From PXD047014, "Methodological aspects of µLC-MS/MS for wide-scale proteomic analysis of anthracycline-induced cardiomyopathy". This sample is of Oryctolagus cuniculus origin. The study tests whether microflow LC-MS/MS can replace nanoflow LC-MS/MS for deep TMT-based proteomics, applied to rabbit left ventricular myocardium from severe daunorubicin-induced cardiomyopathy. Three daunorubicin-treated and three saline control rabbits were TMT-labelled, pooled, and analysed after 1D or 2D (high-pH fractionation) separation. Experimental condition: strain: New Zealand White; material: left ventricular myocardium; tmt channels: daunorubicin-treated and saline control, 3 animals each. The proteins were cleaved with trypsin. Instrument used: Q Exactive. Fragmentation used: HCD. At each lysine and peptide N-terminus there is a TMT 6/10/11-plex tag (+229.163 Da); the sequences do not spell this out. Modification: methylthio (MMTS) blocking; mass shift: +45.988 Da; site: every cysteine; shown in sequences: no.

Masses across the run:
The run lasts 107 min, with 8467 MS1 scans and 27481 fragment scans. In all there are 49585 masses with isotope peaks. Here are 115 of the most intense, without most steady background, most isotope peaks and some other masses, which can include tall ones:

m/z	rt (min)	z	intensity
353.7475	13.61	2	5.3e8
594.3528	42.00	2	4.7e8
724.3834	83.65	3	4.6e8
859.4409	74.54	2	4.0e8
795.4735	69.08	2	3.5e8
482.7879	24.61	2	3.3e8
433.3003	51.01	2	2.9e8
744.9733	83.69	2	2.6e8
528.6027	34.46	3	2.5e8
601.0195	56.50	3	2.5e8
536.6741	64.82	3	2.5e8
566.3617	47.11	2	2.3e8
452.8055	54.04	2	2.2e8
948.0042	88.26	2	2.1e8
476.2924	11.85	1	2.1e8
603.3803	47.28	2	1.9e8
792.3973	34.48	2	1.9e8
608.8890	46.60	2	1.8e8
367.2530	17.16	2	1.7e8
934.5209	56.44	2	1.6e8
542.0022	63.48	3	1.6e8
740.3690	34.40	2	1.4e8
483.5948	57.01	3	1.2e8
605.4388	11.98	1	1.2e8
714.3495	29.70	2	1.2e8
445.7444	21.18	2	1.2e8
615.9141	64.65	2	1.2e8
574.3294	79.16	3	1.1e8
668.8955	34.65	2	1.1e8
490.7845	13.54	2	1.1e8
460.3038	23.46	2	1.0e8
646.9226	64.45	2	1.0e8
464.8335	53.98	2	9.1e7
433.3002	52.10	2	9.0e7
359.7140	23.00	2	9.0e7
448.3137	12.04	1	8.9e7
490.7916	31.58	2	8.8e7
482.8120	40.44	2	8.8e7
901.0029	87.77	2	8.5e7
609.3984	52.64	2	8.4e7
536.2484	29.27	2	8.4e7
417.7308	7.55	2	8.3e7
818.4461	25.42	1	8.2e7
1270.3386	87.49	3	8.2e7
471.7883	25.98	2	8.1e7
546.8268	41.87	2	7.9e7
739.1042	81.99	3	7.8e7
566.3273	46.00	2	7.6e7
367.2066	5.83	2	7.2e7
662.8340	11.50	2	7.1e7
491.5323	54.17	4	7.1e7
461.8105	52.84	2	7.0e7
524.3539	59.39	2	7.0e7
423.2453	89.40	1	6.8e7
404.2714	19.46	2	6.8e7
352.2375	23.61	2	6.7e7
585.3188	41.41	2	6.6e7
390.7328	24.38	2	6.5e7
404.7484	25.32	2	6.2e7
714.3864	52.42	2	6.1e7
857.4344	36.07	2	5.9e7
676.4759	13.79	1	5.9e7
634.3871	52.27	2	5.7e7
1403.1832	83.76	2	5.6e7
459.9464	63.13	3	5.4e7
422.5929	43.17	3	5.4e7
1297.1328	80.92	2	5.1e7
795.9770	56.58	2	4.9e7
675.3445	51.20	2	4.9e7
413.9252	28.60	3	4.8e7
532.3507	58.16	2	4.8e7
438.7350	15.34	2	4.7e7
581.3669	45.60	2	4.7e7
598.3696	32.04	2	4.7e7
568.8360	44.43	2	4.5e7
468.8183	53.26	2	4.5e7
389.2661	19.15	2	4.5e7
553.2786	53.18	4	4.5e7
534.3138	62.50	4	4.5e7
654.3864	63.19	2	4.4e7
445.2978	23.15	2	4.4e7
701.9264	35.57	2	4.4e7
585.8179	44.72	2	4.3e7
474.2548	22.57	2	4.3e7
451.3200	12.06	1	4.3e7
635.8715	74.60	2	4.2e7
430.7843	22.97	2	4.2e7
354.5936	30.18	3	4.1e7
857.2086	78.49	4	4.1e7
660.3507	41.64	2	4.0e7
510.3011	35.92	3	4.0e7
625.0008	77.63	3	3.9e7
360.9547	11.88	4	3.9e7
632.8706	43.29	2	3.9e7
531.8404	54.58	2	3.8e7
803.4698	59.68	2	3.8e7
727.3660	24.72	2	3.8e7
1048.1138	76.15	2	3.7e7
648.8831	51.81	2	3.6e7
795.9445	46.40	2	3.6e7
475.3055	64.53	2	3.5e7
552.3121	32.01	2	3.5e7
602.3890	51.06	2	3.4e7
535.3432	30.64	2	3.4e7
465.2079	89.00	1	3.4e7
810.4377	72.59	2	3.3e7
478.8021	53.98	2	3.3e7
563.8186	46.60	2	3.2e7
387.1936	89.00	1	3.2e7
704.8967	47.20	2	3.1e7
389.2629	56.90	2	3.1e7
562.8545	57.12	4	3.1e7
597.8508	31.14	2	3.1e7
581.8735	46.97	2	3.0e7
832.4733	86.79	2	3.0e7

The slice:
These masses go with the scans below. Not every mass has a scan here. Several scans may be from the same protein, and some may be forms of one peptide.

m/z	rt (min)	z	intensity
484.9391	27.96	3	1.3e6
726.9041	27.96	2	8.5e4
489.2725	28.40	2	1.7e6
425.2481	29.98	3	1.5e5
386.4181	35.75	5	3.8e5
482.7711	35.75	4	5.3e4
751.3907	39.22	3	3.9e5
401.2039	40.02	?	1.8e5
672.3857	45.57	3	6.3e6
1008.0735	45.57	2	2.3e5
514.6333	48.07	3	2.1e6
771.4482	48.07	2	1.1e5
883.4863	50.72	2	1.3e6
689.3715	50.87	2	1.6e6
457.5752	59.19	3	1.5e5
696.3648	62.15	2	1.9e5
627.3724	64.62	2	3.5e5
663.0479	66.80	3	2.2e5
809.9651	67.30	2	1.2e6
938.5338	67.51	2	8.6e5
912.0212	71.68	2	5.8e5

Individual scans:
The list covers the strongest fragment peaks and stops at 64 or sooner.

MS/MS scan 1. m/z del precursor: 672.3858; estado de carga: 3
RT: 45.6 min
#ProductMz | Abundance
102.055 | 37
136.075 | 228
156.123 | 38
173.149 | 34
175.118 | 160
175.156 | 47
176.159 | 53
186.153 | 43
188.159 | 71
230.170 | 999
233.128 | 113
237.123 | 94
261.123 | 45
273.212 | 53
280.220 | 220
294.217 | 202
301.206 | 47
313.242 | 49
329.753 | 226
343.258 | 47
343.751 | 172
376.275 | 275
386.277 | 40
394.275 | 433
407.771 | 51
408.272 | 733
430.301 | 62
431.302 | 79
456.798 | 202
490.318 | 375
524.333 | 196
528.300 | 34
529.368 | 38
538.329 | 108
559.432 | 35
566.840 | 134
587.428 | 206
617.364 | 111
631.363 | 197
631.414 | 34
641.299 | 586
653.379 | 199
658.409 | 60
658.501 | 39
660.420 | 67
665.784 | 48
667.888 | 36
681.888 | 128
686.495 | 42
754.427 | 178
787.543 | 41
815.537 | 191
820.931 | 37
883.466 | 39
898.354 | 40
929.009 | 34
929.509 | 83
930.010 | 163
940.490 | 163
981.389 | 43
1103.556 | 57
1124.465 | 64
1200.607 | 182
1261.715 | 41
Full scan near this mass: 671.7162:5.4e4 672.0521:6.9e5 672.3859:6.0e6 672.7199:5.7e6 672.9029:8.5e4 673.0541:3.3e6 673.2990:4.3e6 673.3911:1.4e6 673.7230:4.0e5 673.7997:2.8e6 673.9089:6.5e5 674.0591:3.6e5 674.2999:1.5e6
Candidate: KVEPYGETYNK
Confidence: 99%
Alternative assignments: none found
Interpreted peaks: imm. E at 102.055; imm. Y at 136.075; whole tag at 230.170; PY-CO internal at 233.128; PY internal at 261.123; b1++ at 294.217; b2++ at 343.751; y1 at 376.275; b3++ at 408.272; b4++ at 456.798; y2 at 490.318; b5++ at 538.329; a1 at 559.432; b6++ at 566.840; b1 at 587.428; b7++ at 631.363; y3 at 653.379; a2 at 658.501; b8++ at 681.888; b2 at 686.495; y4 at 754.427; a3 at 787.543; b3 at 815.537; y5 at 883.466; y6 at 940.490; y7 at 1103.556; y8 at 1200.607; b7 at 1261.715

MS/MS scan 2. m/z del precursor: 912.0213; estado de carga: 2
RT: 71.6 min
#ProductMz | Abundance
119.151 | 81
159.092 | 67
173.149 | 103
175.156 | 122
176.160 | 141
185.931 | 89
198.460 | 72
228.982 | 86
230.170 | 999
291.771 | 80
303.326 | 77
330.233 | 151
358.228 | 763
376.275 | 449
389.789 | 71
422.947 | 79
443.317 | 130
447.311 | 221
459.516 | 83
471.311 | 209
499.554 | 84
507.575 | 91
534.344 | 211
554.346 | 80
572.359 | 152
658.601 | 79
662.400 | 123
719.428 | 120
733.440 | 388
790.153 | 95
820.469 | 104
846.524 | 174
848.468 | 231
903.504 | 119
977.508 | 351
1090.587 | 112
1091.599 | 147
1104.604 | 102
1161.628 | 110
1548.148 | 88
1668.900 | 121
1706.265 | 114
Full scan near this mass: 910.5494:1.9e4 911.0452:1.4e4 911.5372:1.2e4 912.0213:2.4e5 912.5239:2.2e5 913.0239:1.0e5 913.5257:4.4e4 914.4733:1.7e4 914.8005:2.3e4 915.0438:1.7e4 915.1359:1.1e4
Candidate: QLTFEEIAQSAK
Confidence: 99%
Alternative assignments: none found
Interpreted peaks: whole tag at 230.170; a1 at 330.233; b1 at 358.228; y1 at 376.275; a2 at 443.317; y2 at 447.311; b2 at 471.311; y3 at 534.344; b3-H2O at 554.346; b3 at 572.359; y4 at 662.400; b4 at 719.428; y5 at 733.440; a5 at 820.469; y6 at 846.524; b5 at 848.468; prec-NH3++ at 903.504; b6 at 977.508; b7 at 1090.587; b7 iso1 at 1091.599; y8 at 1104.604; b8 at 1161.628

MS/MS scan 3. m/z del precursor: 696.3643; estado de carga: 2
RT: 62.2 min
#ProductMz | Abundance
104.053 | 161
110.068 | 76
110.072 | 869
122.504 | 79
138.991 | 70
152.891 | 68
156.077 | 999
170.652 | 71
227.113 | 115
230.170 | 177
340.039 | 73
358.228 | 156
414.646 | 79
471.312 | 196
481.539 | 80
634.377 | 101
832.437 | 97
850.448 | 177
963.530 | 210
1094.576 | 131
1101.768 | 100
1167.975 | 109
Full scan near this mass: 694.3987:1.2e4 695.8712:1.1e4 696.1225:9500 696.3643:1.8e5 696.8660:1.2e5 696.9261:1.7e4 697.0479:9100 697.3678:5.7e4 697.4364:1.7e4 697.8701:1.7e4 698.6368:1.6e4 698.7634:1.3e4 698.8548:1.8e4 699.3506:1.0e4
Candidate: QLYESLMAAH
Confidence: 99%
Alternative assignments: none found
Interpreted peaks: imm. M at 104.053; imm. H at 110.072; y1 at 156.077; y2 at 227.113; whole tag at 230.170; b1 at 358.228; b2 at 471.312; b3 at 634.377; b5-H2O at 832.437; b5 at 850.448; b6 at 963.530; b7 at 1094.576

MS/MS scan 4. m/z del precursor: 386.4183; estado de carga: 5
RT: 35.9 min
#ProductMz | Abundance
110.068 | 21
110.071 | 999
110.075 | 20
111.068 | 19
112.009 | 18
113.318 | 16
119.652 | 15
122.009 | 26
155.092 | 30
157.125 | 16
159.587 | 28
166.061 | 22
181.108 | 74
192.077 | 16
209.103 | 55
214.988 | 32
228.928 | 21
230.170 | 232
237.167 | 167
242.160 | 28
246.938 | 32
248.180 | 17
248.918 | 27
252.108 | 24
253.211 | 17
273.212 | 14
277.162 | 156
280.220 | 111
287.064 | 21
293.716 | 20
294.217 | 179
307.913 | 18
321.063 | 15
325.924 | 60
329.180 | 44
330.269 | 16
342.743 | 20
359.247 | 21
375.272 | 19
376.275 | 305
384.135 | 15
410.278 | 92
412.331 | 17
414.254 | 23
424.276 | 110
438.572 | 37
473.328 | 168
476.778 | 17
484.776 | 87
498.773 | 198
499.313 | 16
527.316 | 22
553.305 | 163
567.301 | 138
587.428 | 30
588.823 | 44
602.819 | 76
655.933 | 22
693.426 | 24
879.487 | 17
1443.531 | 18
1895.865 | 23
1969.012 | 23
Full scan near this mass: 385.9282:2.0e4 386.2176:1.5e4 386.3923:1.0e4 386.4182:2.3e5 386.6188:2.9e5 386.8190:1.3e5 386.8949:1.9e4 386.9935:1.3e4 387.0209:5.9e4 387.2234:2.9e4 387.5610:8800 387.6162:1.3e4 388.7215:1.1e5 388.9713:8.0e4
Candidate: KPYCHAHNPK
Confidence: 99%
Alternative assignments: none found
Interpreted peaks: imm. H at 110.071; HA-CO internal at 181.108; HA internal at 209.103; whole tag at 230.170; y2++ at 237.167; HN internal at 252.108; CH internal at 287.064; b1++ at 294.217; b2++ at 342.743; y1-NH3 at 359.247; y1 at 376.275; b3++ at 424.276; y2 at 473.328; b4++ at 498.773; b5++ at 567.301; b1 at 587.428; b6++ at 602.819

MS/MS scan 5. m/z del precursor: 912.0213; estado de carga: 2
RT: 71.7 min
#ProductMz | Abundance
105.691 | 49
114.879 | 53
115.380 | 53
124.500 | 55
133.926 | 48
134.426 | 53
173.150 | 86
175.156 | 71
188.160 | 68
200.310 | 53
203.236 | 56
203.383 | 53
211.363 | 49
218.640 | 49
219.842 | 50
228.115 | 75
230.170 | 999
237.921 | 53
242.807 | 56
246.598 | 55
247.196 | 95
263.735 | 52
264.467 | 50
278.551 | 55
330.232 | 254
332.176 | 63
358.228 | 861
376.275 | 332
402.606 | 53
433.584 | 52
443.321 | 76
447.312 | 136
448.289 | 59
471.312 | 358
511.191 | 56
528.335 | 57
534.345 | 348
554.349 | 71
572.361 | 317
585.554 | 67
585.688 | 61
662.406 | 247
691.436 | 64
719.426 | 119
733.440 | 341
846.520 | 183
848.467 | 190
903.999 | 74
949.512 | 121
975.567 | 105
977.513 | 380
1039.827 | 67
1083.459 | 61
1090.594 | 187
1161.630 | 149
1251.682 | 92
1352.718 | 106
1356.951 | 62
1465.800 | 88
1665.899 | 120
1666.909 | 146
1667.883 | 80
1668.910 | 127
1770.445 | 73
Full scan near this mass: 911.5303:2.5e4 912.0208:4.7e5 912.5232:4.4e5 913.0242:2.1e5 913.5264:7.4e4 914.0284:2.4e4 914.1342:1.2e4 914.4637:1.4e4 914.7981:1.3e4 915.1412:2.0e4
Same precursor as scan 2 and at about the same time. Shared peaks include that scan's b7, b8, y1, y2, y3, y4, y5 and y6.
Candidate: QLTFEEIAQSAK
Confidence: 99%
Alternative assignments: none found
Interpreted peaks: whole tag at 230.170; a1 at 330.232; b1 at 358.228; y1 at 376.275; a2 at 443.321; y2 at 447.312; b2 at 471.312; y3 at 534.345; b3-H2O at 554.349; b3 at 572.361; y4 at 662.406; a4 at 691.436; b4 at 719.426; y5 at 733.440; y6 at 846.520; b5 at 848.467; a6 at 949.512; y7 at 975.567; b6 at 977.513; b7 at 1090.594; b8 at 1161.630; y9 at 1251.682; y10 at 1352.718; y11 at 1465.800

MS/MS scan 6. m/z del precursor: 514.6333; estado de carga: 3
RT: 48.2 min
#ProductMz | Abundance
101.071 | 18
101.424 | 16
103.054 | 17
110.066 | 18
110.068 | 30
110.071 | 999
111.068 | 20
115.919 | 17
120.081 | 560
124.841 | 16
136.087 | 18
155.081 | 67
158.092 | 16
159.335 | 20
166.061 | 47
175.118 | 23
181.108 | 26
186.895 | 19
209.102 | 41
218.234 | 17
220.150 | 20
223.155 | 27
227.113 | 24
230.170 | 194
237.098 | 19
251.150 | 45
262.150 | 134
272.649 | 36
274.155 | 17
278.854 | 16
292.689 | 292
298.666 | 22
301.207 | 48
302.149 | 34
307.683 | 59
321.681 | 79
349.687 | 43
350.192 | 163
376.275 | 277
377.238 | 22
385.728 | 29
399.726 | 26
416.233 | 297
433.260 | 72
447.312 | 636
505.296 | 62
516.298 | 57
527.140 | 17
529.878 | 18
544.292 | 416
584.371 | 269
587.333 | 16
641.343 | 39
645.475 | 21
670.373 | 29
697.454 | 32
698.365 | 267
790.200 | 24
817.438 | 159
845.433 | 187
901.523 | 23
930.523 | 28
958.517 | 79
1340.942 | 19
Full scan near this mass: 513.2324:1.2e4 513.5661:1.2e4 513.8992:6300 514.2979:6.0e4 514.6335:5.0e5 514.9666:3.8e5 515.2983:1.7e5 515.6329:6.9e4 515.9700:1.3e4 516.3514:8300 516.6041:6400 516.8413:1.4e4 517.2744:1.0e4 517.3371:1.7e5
Candidate: ADQPGFLHAK
Confidence: 99%
Alternative assignments: none found
Interpreted peaks: imm. Q at 101.071; imm. H at 110.071; imm. F at 120.081; PG internal at 155.081; HA-CO internal at 181.108; HA internal at 209.102; LH-CO internal at 223.155; whole tag at 230.170; LH internal at 251.150; y3++ at 292.689; b1 at 301.207; PGF internal at 302.149; y1 at 376.275; b2 at 416.233; y2 at 447.312; a3 at 516.298; b3 at 544.292; y3 at 584.371; b4 at 641.343; a5 at 670.373; y4 at 697.454; b5 at 698.365; a6 at 817.438; b6 at 845.433; a7 at 930.523; b7 at 958.517

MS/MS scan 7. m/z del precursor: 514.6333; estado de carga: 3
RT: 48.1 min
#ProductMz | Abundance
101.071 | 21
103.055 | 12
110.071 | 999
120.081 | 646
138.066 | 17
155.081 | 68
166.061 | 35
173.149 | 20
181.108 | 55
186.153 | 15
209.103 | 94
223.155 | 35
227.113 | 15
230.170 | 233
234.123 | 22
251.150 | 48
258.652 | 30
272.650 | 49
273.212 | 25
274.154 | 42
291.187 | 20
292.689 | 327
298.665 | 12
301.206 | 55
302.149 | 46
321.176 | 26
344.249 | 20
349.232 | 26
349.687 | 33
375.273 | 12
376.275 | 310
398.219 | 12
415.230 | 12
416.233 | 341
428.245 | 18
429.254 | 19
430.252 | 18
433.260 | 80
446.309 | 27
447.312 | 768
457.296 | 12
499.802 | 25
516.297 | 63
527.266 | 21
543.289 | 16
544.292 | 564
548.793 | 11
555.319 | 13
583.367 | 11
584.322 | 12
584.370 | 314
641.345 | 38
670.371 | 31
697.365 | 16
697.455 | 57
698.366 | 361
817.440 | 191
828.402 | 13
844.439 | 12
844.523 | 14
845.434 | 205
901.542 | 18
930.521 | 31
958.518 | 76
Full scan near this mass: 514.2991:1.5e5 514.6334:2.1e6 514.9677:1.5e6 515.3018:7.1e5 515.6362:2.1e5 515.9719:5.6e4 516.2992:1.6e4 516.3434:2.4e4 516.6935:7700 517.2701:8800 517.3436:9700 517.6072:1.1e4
The same precursor as scan 6 and at about the same time. The peaks in common include that scan's b5, b6, b7, y1, y2, y3, y3++ and y4.
Candidate: ADQPGFLHAK
Confidence: 99%
Alternative assignments: none found
Interpreted peaks: imm. Q at 101.071; imm. H at 110.071; imm. F at 120.081; PG internal at 155.081; HA-CO internal at 181.108; HA internal at 209.103; LH-CO internal at 223.155; whole tag at 230.170; LH internal at 251.150; a1 at 273.212; y3++ at 292.689; b1 at 301.206; PGF internal at 302.149; y4++ at 349.232; y1 at 376.275; b2-H2O at 398.219; PGFL internal at 415.230; b2 at 416.233; y2 at 447.312; y7++ at 499.802; a3 at 516.297; b3-NH3 at 527.266; b3 at 544.292; y8-NH3++ at 555.319; y3 at 584.370; b4 at 641.345; a5 at 670.371; y4 at 697.455; b5 at 698.366; a6 at 817.440; b6-NH3 at 828.402; y5 at 844.523; b6 at 845.434; y6 at 901.542; a7 at 930.521; b7 at 958.518

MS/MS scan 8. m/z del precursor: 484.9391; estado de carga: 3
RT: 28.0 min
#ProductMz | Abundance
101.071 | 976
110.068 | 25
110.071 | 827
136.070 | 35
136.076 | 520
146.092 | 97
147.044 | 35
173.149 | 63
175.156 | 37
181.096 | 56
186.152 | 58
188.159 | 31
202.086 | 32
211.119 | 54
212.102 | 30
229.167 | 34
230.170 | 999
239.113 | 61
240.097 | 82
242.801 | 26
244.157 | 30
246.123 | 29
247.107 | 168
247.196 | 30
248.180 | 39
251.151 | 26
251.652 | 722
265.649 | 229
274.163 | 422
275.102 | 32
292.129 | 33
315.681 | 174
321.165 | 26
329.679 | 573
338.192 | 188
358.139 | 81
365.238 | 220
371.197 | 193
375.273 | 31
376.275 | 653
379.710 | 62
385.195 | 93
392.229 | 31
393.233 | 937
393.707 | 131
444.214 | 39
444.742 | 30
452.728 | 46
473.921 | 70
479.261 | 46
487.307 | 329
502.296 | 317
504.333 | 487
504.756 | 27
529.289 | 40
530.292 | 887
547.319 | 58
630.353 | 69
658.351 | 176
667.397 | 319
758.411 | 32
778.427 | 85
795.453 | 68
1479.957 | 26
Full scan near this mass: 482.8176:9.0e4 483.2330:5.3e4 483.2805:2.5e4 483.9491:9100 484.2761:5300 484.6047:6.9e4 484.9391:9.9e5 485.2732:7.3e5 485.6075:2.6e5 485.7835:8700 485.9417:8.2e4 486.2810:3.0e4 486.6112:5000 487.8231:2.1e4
Candidate: YHQQYQK
Confidence: 99%
Alternative assignments: none found
Interpreted peaks: imm. Q at 101.071; imm. H at 110.071; imm. Y at 136.076; whole tag at 230.170; y2-NH3++ at 244.157; b2++ at 265.649; QY internal at 292.129; b3-NH3++ at 321.165; b3++ at 329.679; a1 at 365.238; y1 at 376.275; b4-NH3++ at 385.195; b1 at 393.233; b4++ at 393.707; prec-NH3+++ at 479.261; y2-NH3 at 487.307; a2 at 502.296; y2 at 504.333; b2 at 530.292; a3 at 630.353; b3 at 658.351; y3 at 667.397; y4-NH3 at 778.427; y4 at 795.453

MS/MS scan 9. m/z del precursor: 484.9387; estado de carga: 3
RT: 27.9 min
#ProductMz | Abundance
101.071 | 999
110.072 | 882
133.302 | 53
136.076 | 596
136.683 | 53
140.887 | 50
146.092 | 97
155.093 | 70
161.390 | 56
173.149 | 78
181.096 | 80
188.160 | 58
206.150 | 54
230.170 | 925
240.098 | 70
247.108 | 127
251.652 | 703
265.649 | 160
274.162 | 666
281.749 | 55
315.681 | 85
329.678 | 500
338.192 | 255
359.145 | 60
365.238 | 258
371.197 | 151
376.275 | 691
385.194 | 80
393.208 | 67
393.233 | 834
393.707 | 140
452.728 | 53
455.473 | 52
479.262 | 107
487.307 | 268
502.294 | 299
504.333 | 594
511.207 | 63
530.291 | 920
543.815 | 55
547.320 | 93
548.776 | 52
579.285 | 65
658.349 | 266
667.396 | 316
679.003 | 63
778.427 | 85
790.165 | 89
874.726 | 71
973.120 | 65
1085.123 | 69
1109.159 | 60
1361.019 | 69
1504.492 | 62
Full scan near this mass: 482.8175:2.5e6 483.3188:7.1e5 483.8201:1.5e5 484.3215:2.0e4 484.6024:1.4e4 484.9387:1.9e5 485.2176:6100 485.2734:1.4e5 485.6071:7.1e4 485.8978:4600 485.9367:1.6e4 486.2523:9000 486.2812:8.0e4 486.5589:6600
The same precursor as scan 8 and at about the same time. The peaks in common include scan 8's b2, b2++, b3, b3++, b4++, y1, y2 and y3.
Candidate: YHQQYQK
Confidence: 99%
Alternative assignments: none found
Interpreted peaks: imm. Q at 101.071; imm. H at 110.072; imm. Y at 136.076; whole tag at 230.170; b2++ at 265.649; b3++ at 329.678; a1 at 365.238; y1 at 376.275; b4-NH3++ at 385.194; b1 at 393.233; b4++ at 393.707; prec-NH3+++ at 479.262; y2-NH3 at 487.307; a2 at 502.294; y2 at 504.333; b2 at 530.291; b3 at 658.349; y3 at 667.396; y4-NH3 at 778.427

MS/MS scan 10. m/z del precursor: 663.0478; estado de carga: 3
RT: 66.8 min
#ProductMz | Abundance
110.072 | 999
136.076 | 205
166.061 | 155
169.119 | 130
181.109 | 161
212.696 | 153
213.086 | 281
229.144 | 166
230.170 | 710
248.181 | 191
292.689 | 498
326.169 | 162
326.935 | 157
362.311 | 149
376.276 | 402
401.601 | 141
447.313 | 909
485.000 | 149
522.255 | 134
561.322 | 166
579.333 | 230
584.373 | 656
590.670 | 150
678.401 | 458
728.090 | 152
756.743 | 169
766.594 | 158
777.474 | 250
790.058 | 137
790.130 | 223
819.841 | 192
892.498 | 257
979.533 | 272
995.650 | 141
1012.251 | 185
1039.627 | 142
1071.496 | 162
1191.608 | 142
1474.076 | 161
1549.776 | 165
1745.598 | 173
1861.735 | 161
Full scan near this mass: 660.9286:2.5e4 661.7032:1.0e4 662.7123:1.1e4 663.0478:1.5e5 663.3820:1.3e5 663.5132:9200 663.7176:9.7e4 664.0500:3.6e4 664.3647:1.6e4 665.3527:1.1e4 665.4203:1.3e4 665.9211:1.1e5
Candidate: FTTVVDSPDLVHAK
Confidence: 99%
Alternative assignments: none found
Interpreted peaks: imm. H at 110.072; PD internal at 213.086; whole tag at 230.170; y3++ at 292.689; PDL internal at 326.169; y1 at 376.276; y2 at 447.313; b3-H2O at 561.322; b3 at 579.333; y3 at 584.373; b4 at 678.401; b5 at 777.474; b6 at 892.498; b7 at 979.533; b9 at 1191.608

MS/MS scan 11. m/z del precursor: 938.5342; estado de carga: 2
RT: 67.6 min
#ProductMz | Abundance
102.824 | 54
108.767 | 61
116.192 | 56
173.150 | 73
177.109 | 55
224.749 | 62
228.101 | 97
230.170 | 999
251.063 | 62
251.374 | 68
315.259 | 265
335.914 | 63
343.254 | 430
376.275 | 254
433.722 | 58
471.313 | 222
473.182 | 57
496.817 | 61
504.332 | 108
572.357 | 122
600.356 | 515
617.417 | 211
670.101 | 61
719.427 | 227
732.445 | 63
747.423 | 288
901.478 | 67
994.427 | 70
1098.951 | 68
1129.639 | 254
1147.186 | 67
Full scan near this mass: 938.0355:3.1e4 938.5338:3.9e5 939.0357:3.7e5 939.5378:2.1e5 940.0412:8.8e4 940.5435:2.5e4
Candidate: LQEFPGGSVDLQK
Confidence: 99%
Alternative assignments: none found
Interpreted peaks: whole tag at 230.170; a1 at 315.259; b1 at 343.254; y1 at 376.275; b2 at 471.313; y2 at 504.332; a3 at 572.357; b3 at 600.356; y3 at 617.417; a4 at 719.427; y4 at 732.445; b4 at 747.423; y9 at 1129.639

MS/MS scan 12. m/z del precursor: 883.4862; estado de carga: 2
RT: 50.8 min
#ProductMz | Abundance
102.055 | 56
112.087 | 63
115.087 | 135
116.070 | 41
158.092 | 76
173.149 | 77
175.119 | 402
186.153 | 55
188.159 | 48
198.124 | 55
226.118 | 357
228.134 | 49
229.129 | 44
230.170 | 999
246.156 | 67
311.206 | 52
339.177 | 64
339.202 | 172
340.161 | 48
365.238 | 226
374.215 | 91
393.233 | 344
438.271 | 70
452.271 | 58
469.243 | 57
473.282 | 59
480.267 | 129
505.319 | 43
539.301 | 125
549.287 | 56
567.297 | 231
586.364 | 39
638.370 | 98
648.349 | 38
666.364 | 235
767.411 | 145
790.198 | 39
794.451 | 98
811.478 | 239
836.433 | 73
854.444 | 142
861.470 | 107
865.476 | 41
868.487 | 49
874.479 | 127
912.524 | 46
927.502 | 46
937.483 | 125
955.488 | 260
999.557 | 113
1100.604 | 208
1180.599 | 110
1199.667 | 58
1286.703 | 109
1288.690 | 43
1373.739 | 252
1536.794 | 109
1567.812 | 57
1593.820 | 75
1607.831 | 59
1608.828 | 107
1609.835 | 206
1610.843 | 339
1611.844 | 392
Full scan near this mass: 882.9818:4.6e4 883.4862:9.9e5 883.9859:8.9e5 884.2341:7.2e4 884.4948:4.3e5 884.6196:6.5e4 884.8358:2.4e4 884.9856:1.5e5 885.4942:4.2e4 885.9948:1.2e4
Candidate: YSSVTSTPQIVQAR
Confidence: 99%
Alternative assignments: none found
Interpreted peaks: imm. R-NH3 at 112.087; y1-NH3 at 158.092; y1 at 175.119; PQ-CO internal at 198.124; PQ internal at 226.118; VQ internal at 228.134; y2-NH3 at 229.129; whole tag at 230.170; y2 at 246.156; PQI internal at 339.202; a1 at 365.238; y3 at 374.215; b1 at 393.233; PQIV internal at 438.271; a2 at 452.271; y4 at 473.282; b2 at 480.267; a3 at 539.301; b3-H2O at 549.287; b3 at 567.297; y5 at 586.364; a4 at 638.370; b4-H2O at 648.349; b4 at 666.364; b5 at 767.411; y7-NH3 at 794.451; y7 at 811.478; b6-H2O at 836.433; b6 at 854.444; prec-H2O++ at 874.479; y8 at 912.524; a7 at 927.502; b7-H2O at 937.483; b7 at 955.488; y9 at 999.557; y10 at 1100.604; b9 at 1180.599; y11 at 1199.667; y12 at 1286.703; y13 at 1373.739

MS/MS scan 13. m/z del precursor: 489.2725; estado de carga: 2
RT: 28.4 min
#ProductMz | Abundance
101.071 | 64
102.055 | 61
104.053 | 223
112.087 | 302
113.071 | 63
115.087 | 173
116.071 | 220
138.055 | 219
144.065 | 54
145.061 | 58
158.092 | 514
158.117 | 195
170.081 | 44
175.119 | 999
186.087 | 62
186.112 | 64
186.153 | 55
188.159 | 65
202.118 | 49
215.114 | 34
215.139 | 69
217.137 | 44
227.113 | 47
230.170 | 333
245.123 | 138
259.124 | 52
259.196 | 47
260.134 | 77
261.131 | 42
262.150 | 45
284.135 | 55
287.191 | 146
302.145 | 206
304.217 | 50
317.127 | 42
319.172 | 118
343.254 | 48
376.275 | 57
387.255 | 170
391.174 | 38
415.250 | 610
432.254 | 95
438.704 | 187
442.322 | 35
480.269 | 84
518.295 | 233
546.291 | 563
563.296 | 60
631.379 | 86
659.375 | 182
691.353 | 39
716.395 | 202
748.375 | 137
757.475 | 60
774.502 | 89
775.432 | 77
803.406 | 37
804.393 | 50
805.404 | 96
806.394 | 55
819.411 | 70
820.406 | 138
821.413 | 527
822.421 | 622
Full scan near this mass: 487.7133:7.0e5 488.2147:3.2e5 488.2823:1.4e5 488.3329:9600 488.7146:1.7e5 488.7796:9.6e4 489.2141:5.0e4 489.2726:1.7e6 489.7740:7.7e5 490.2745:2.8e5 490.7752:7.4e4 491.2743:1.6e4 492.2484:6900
Candidate: GQMLGSR
Confidence: 99%
Alternative assignments: none found
Interpreted peaks: imm. Q at 101.071; imm. M at 104.053; imm. R-NH3 at 112.087; GS internal at 145.061; y1-NH3 at 158.092; y1 at 175.119; whole tag at 230.170; y2-NH3 at 245.123; a1 at 259.196; y2 at 262.150; b1 at 287.191; y3-NH3 at 302.145; y3 at 319.172; a2 at 387.255; b2 at 415.250; y4 at 432.254; prec-H2O++ at 480.269; a3 at 518.295; b3 at 546.291; y5 at 563.296; a4 at 631.379; b4 at 659.375; y6 at 691.353; b5 at 716.395

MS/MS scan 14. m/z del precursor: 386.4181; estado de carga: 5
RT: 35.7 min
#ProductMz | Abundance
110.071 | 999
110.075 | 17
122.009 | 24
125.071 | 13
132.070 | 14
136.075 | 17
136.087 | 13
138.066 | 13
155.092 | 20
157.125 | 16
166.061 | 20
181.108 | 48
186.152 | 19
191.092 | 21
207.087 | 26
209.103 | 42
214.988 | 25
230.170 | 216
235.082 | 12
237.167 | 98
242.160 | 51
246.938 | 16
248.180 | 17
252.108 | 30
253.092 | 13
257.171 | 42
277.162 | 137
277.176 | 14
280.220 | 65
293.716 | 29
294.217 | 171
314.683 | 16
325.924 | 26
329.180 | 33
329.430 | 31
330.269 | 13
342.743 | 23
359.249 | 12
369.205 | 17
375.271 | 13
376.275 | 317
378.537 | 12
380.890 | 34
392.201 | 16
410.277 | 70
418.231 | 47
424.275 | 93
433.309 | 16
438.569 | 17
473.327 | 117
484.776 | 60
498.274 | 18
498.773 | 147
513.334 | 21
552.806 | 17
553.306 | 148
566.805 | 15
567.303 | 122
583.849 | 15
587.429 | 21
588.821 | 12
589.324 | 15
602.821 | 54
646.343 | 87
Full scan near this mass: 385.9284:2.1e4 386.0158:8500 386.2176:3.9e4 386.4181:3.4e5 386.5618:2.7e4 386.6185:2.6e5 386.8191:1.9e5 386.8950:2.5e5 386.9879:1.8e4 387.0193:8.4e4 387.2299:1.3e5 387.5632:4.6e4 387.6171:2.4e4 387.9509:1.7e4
The same precursor as scan 4 and at about the same time. Recurring here: that scan's b2++, b3++, b4++, b5++, b6++, y1, y2 and y2++.
Candidate: KPYCHAHNPK
Confidence: 99%
Alternative assignments: none found
Interpreted peaks: imm. H at 110.071; imm. Y at 136.075; HA-CO internal at 181.108; HA internal at 209.103; whole tag at 230.170; y2++ at 237.167; HN internal at 252.108; b1++ at 294.217; b2++ at 342.743; y1-NH3 at 359.249; y1 at 376.275; b5+++ at 378.537; b3++ at 424.275; y2 at 473.327; b4++ at 498.773; b5++ at 567.303; b1 at 587.429; b6++ at 602.821

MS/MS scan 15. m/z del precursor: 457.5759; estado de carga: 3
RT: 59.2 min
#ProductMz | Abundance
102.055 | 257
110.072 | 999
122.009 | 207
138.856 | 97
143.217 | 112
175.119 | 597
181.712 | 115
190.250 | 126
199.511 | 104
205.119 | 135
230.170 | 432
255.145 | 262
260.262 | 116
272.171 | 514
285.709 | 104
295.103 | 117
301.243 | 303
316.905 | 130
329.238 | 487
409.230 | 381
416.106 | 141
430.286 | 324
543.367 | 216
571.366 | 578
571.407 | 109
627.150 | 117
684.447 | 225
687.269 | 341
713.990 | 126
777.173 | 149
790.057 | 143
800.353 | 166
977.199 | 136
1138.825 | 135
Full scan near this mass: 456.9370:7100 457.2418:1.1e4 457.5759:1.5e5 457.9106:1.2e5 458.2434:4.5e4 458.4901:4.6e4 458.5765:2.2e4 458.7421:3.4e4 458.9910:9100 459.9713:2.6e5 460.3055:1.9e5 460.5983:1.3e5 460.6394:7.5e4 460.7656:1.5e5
Candidate: VEILCEHPR
Confidence: 99%
Alternative assignments: none found
Interpreted peaks: imm. E at 102.055; imm. H at 110.072; y1 at 175.119; y3++ at 205.119; whole tag at 230.170; y2-NH3 at 255.145; y2 at 272.171; a1 at 301.243; b1 at 329.238; y3 at 409.230; CEH internal at 416.106; a2 at 430.286; a3 at 543.367; b3 at 571.366; b4 at 684.447; y5 at 687.269; y6 at 800.353

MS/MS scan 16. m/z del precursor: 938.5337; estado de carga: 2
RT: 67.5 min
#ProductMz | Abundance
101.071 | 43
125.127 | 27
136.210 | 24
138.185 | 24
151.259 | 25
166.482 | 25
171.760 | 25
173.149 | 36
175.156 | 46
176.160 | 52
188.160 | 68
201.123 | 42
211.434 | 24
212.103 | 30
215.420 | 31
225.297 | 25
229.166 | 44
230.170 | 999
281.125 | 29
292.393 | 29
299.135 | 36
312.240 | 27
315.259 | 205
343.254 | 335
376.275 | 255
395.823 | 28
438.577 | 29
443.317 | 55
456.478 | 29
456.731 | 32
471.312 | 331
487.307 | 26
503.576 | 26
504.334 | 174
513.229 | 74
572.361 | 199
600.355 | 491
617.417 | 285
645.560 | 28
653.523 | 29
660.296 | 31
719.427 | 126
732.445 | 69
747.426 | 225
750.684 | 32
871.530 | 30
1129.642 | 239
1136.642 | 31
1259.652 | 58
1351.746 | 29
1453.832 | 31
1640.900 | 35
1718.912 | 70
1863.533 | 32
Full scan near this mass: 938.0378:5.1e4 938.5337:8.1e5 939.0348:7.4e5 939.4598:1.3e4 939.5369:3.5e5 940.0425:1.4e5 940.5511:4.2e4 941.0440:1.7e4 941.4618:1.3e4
The same precursor as scan 11 and at about the same time. Shared peaks include that scan's b2, b3, b4, y1, y2, y3, y4 and y9.
Candidate: LQEFPGGSVDLQK
Confidence: 99%
Alternative assignments: none found
Interpreted peaks: imm. Q at 101.071; PGG internal at 212.103; whole tag at 230.170; PGGS internal at 299.135; a1 at 315.259; b1 at 343.254; y1 at 376.275; a2 at 443.317; b2 at 471.312; y2-NH3 at 487.307; y2 at 504.334; PGGSVD internal at 513.229; a3 at 572.361; b3 at 600.355; y3 at 617.417; a4 at 719.427; y4 at 732.445; b4 at 747.426; y9 at 1129.642; b10 at 1259.652

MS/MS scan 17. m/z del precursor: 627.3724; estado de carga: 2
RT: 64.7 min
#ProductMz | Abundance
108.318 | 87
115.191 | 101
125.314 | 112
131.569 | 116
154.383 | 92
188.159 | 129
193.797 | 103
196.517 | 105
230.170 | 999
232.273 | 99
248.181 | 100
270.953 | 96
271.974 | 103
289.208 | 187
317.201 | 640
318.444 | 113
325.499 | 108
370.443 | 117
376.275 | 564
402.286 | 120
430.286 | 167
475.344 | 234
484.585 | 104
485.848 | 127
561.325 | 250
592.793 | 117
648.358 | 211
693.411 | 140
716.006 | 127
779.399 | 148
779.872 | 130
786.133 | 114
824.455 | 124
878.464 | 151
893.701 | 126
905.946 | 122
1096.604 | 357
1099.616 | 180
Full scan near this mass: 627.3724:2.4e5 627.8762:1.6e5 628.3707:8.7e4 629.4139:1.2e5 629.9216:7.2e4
Candidate: SIMSMVK
Confidence: 99%
Alternative assignments: none found
Interpreted peaks: whole tag at 230.170; a1 at 289.208; b1 at 317.201; y1 at 376.275; a2 at 402.286; b2 at 430.286; y2 at 475.344; b3 at 561.325; b4 at 648.358; y4 at 693.411; b5 at 779.399; y5 at 824.455; b6 at 878.464

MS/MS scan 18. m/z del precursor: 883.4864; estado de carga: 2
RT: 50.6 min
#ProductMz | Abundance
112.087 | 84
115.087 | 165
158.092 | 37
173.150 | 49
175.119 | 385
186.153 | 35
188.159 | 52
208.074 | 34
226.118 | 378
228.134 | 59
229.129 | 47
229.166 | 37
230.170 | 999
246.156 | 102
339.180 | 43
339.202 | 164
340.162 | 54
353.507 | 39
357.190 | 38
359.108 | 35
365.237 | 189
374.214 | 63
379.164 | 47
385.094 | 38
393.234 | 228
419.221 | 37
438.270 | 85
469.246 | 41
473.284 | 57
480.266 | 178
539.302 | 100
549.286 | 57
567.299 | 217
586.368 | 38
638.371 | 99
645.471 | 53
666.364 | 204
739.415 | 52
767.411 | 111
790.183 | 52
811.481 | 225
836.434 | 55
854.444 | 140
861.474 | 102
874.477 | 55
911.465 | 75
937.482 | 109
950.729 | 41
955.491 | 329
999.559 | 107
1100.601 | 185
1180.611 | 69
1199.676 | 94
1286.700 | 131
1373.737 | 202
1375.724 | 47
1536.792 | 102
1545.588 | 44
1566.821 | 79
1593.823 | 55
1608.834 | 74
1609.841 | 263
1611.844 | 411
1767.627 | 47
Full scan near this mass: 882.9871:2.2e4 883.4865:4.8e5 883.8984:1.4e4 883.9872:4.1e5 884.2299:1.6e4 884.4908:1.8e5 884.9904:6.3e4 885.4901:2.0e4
The same precursor as scan 12 and at about the same time. The peaks in common include scan 12's y4, y5, y7, y9, y10, y11, y12 and y13.
Candidate: YSSVTSTPQIVQAR
Confidence: 99%
Alternative assignments: none found
Interpreted peaks: imm. R-NH3 at 112.087; y1-NH3 at 158.092; y1 at 175.119; PQ internal at 226.118; VQ internal at 228.134; y2-NH3 at 229.129; whole tag at 230.170; y2 at 246.156; PQI internal at 339.202; y3-NH3 at 357.190; a1 at 365.237; y3 at 374.214; b1 at 393.234; PQIV internal at 438.270; y4 at 473.284; b2 at 480.266; a3 at 539.302; b3-H2O at 549.286; b3 at 567.299; y5 at 586.368; a4 at 638.371; b4 at 666.364; a5 at 739.415; b5 at 767.411; y7 at 811.481; b6-H2O at 836.434; b6 at 854.444; prec-H2O++ at 874.477; b7-H2O at 937.482; b7 at 955.491; y9 at 999.559; y10 at 1100.601; b9 at 1180.611; y11 at 1199.676; y12 at 1286.700; y13 at 1373.737; b11-NH3 at 1375.724

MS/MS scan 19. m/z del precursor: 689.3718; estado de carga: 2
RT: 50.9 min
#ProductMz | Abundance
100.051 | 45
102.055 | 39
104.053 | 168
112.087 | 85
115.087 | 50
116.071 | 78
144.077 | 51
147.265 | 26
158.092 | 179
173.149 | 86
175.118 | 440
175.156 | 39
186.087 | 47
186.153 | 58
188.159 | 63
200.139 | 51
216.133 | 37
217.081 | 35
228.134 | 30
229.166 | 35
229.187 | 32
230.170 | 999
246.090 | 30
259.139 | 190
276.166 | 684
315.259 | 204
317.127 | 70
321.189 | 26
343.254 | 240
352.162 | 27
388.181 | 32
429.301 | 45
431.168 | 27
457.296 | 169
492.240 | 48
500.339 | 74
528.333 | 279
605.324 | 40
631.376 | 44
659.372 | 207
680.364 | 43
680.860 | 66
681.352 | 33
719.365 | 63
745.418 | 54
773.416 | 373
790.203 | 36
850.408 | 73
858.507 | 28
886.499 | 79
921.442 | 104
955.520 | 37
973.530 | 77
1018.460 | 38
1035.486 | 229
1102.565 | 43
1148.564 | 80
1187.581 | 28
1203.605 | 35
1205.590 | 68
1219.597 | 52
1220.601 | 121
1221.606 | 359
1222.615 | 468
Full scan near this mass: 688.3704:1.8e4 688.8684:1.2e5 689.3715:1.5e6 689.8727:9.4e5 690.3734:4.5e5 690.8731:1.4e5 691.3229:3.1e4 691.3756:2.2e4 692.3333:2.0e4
Candidate: LNAMNISETR
Confidence: 99%
Alternative assignments: none found
Interpreted peaks: imm. E at 102.055; imm. M at 104.053; imm. R-NH3 at 112.087; y1-NH3 at 158.092; y1 at 175.118; NA internal at 186.087; NI-CO internal at 200.139; SE internal at 217.081; NI internal at 228.134; whole tag at 230.170; MN internal at 246.090; y2-NH3 at 259.139; y2 at 276.166; a1 at 315.259; NAM internal at 317.127; b1 at 343.254; y3-NH3 at 388.181; a2 at 429.301; NAMN internal at 431.168; b2 at 457.296; y4 at 492.240; a3 at 500.339; b3 at 528.333; y5 at 605.324; a4 at 631.376; b4 at 659.372; prec-H2O++ at 680.364; prec-NH3++ at 680.860; y6 at 719.365; a5 at 745.418; b5 at 773.416; y7 at 850.408; a6 at 858.507; b6 at 886.499; y8 at 921.442; b7-H2O at 955.520; b7 at 973.530; y9-NH3 at 1018.460; y9 at 1035.486; b8 at 1102.565

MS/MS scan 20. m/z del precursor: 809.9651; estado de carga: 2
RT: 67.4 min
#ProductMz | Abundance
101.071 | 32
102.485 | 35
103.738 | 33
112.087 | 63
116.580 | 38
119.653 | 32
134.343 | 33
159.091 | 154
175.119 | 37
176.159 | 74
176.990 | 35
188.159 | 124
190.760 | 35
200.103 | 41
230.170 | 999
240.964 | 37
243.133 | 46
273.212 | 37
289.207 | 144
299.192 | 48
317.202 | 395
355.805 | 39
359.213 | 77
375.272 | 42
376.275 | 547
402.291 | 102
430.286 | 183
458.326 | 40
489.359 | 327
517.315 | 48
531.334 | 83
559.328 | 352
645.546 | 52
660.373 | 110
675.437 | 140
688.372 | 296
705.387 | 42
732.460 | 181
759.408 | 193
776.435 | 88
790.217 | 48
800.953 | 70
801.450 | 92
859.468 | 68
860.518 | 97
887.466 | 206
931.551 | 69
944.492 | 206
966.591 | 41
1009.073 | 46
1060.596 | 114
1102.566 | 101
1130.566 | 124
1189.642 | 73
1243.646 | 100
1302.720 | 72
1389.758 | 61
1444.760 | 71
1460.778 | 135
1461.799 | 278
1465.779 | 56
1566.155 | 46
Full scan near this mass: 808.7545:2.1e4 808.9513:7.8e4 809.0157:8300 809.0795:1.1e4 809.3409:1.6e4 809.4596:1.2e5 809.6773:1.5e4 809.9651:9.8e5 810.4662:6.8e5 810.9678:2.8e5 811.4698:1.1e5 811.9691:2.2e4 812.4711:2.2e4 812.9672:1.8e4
Candidate: SLEEAQGWLK
Confidence: 99%
Alternative assignments: none found
Interpreted peaks: imm. Q at 101.071; imm. W at 159.091; AQ internal at 200.103; whole tag at 230.170; LE internal at 243.133; a1 at 289.207; b1 at 317.202; y1 at 376.275; a2 at 402.291; b2 at 430.286; y2 at 489.359; a3 at 531.334; b3 at 559.328; a4 at 660.373; y3 at 675.437; b4 at 688.372; y4 at 732.460; b5 at 759.408; prec-H2O++ at 800.953; prec-NH3++ at 801.450; a6 at 859.468; y5 at 860.518; b6 at 887.466; y6 at 931.551; b7 at 944.492; y7 at 1060.596; a8 at 1102.566; b8 at 1130.566; y8 at 1189.642; b9 at 1243.646; y9 at 1302.720

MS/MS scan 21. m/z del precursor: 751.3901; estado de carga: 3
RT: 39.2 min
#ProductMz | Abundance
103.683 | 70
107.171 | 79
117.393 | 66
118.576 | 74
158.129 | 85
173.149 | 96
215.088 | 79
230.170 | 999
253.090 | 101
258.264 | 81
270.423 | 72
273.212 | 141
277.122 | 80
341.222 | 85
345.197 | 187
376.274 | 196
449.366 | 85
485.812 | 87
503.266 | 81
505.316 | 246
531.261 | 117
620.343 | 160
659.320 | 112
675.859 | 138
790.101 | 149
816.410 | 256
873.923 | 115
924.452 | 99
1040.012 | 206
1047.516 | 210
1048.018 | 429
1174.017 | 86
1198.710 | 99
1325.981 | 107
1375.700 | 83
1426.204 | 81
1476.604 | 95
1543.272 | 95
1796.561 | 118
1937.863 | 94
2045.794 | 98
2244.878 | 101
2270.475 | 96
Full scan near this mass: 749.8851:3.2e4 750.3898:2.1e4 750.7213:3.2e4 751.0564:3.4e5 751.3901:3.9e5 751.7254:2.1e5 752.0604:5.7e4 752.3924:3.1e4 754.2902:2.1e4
Candidate: DGEQIEKEEDDEK at M+1
Confidence: 99%
Alternative assignments: none found
Interpreted peaks: whole tag at 230.170; b1 at 345.197; y1 at 376.274; a3 at 503.266; y2 at 505.316; b3 at 531.261; y3 at 620.343; b4 at 659.320; y7++ at 675.859; b10++ at 816.410; b11++ at 873.923

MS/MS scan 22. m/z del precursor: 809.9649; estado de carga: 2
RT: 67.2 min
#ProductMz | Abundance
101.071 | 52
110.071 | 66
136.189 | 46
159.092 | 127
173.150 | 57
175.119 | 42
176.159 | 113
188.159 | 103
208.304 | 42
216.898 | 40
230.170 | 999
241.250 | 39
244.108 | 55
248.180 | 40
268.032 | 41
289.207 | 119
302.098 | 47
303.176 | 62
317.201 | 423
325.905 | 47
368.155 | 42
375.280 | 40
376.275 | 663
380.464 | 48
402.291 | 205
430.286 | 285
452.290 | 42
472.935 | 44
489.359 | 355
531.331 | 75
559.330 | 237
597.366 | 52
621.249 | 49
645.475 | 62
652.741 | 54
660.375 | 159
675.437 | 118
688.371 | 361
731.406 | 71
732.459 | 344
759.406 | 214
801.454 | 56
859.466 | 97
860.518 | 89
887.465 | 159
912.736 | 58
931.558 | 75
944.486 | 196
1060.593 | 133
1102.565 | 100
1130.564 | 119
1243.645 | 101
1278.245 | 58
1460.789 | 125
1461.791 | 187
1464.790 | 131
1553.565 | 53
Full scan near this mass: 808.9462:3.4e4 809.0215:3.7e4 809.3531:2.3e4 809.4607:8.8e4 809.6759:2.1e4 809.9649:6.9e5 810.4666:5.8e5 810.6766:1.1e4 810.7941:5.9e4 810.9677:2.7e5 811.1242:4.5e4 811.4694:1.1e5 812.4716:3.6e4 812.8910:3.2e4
Same precursor as scan 20 and at about the same time. Recurring here: that scan's b9, y1, y2, y3, y4, y5, y6 and y7.
Candidate: SLEEAQGWLK
Confidence: 99%
Alternative assignments: none found
Interpreted peaks: imm. Q at 101.071; imm. W at 159.092; whole tag at 230.170; GW internal at 244.108; a1 at 289.207; b1 at 317.201; y1 at 376.275; a2 at 402.291; b2 at 430.286; y2 at 489.359; a3 at 531.331; b3 at 559.330; a4 at 660.375; y3 at 675.437; b4 at 688.371; y4 at 732.459; b5 at 759.406; prec-NH3++ at 801.454; a6 at 859.466; y5 at 860.518; b6 at 887.465; y6 at 931.558; b7 at 944.486; y7 at 1060.593; a8 at 1102.565; b8 at 1130.564; b9 at 1243.645

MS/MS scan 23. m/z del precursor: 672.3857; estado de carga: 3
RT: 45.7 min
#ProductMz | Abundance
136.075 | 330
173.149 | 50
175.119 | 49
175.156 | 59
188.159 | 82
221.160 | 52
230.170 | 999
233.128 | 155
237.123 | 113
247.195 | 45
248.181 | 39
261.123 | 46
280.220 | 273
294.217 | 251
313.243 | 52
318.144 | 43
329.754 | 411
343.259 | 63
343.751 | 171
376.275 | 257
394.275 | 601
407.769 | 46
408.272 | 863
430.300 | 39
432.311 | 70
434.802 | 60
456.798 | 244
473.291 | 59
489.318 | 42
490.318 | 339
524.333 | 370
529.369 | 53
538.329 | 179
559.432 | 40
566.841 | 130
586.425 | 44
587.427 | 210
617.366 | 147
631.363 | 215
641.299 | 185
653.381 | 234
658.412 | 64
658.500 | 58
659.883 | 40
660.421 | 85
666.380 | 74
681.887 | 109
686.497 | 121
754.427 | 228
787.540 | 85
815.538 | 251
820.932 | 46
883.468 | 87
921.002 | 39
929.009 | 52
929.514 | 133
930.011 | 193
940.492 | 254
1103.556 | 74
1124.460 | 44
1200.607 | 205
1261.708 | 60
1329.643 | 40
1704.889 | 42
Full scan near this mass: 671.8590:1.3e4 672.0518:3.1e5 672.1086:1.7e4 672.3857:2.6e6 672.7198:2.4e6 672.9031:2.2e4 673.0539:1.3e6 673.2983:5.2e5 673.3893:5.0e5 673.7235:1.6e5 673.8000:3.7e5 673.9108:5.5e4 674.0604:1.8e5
The same precursor as scan 1 and at about the same time. The peaks in common include scan 1's y1, y2, y3, y4, y5, y6, y7 and y8.
Candidate: KVEPYGETYNK
Confidence: 99%
Alternative assignments: none found
Interpreted peaks: imm. Y at 136.075; whole tag at 230.170; PY-CO internal at 233.128; PY internal at 261.123; b1++ at 294.217; PYG internal at 318.144; b2++ at 343.751; y1 at 376.275; b3++ at 408.272; b4++ at 456.798; y2-NH3 at 473.291; y2 at 490.318; b5++ at 538.329; a1 at 559.432; b6++ at 566.841; b1 at 587.427; b7++ at 631.363; y3 at 653.381; a2 at 658.500; prec-H2O+++ at 666.380; b8++ at 681.887; b2 at 686.497; y4 at 754.427; a3 at 787.540; b3 at 815.538; y5 at 883.468; y6 at 940.492; y7 at 1103.556; y8 at 1200.607; b7 at 1261.708; y9 at 1329.643

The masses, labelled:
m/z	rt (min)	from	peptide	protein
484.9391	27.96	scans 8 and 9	YHQQYQK	NRAP
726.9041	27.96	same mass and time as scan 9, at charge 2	YHQQYQK	NRAP
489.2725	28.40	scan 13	GQMLGSR	NRAP
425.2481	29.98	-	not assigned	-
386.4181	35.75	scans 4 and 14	KPYCHAHNPK	NRAP
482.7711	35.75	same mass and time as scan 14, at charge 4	KPYCHAHNPK	NRAP
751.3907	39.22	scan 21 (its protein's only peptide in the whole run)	DGEQIEKEEDDEK at M+1	NCAM1 (rests on one peptide)
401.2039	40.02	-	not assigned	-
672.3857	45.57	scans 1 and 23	KVEPYGETYNK	APOA4
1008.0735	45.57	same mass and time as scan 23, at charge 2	KVEPYGETYNK	APOA4
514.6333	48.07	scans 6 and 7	ADQPGFLHAK	NRAP
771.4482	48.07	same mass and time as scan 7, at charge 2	ADQPGFLHAK	NRAP
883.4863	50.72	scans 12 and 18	YSSVTSTPQIVQAR	NRAP
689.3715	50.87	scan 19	LNAMNISETR	NRAP
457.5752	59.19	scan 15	VEILCEHPR	LGALSL
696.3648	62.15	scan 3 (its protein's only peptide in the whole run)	QLYESLMAAH	MIX23 (rests on one peptide)
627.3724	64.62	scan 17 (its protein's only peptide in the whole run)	SIMSMVK	OGA (rests on one peptide)
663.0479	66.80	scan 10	FTTVVDSPDLVHAK	NRAP
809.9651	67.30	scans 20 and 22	SLEEAQGWLK	ECHDC1
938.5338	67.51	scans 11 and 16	LQEFPGGSVDLQK	ECHDC1
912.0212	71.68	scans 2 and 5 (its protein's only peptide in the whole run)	QLTFEEIAQSAK	26S proteasome non-ATPase regulatory subunit 13 (G1SM51) (rests on one peptide)

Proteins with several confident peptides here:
- Scans 4, 6, 7, 8, 9, 10, 12, 13, 14, 18 and 19: 7 peptides of Nebulin-related-anchoring protein (NRAP, G1T0G9). These scans cover residues 51-60, 264-270, 480-493, 1011-1020, 1066-1072, 1448-1461 and 1596-1605 of its 1743 residues.
- Scans 11, 16, 20 and 22: 2 peptides of Ethylmalonyl-CoA decarboxylase (ECHDC1, A0A5F9CKD8). These scans cover residues 46-58 and 240-249 of its 306 residues.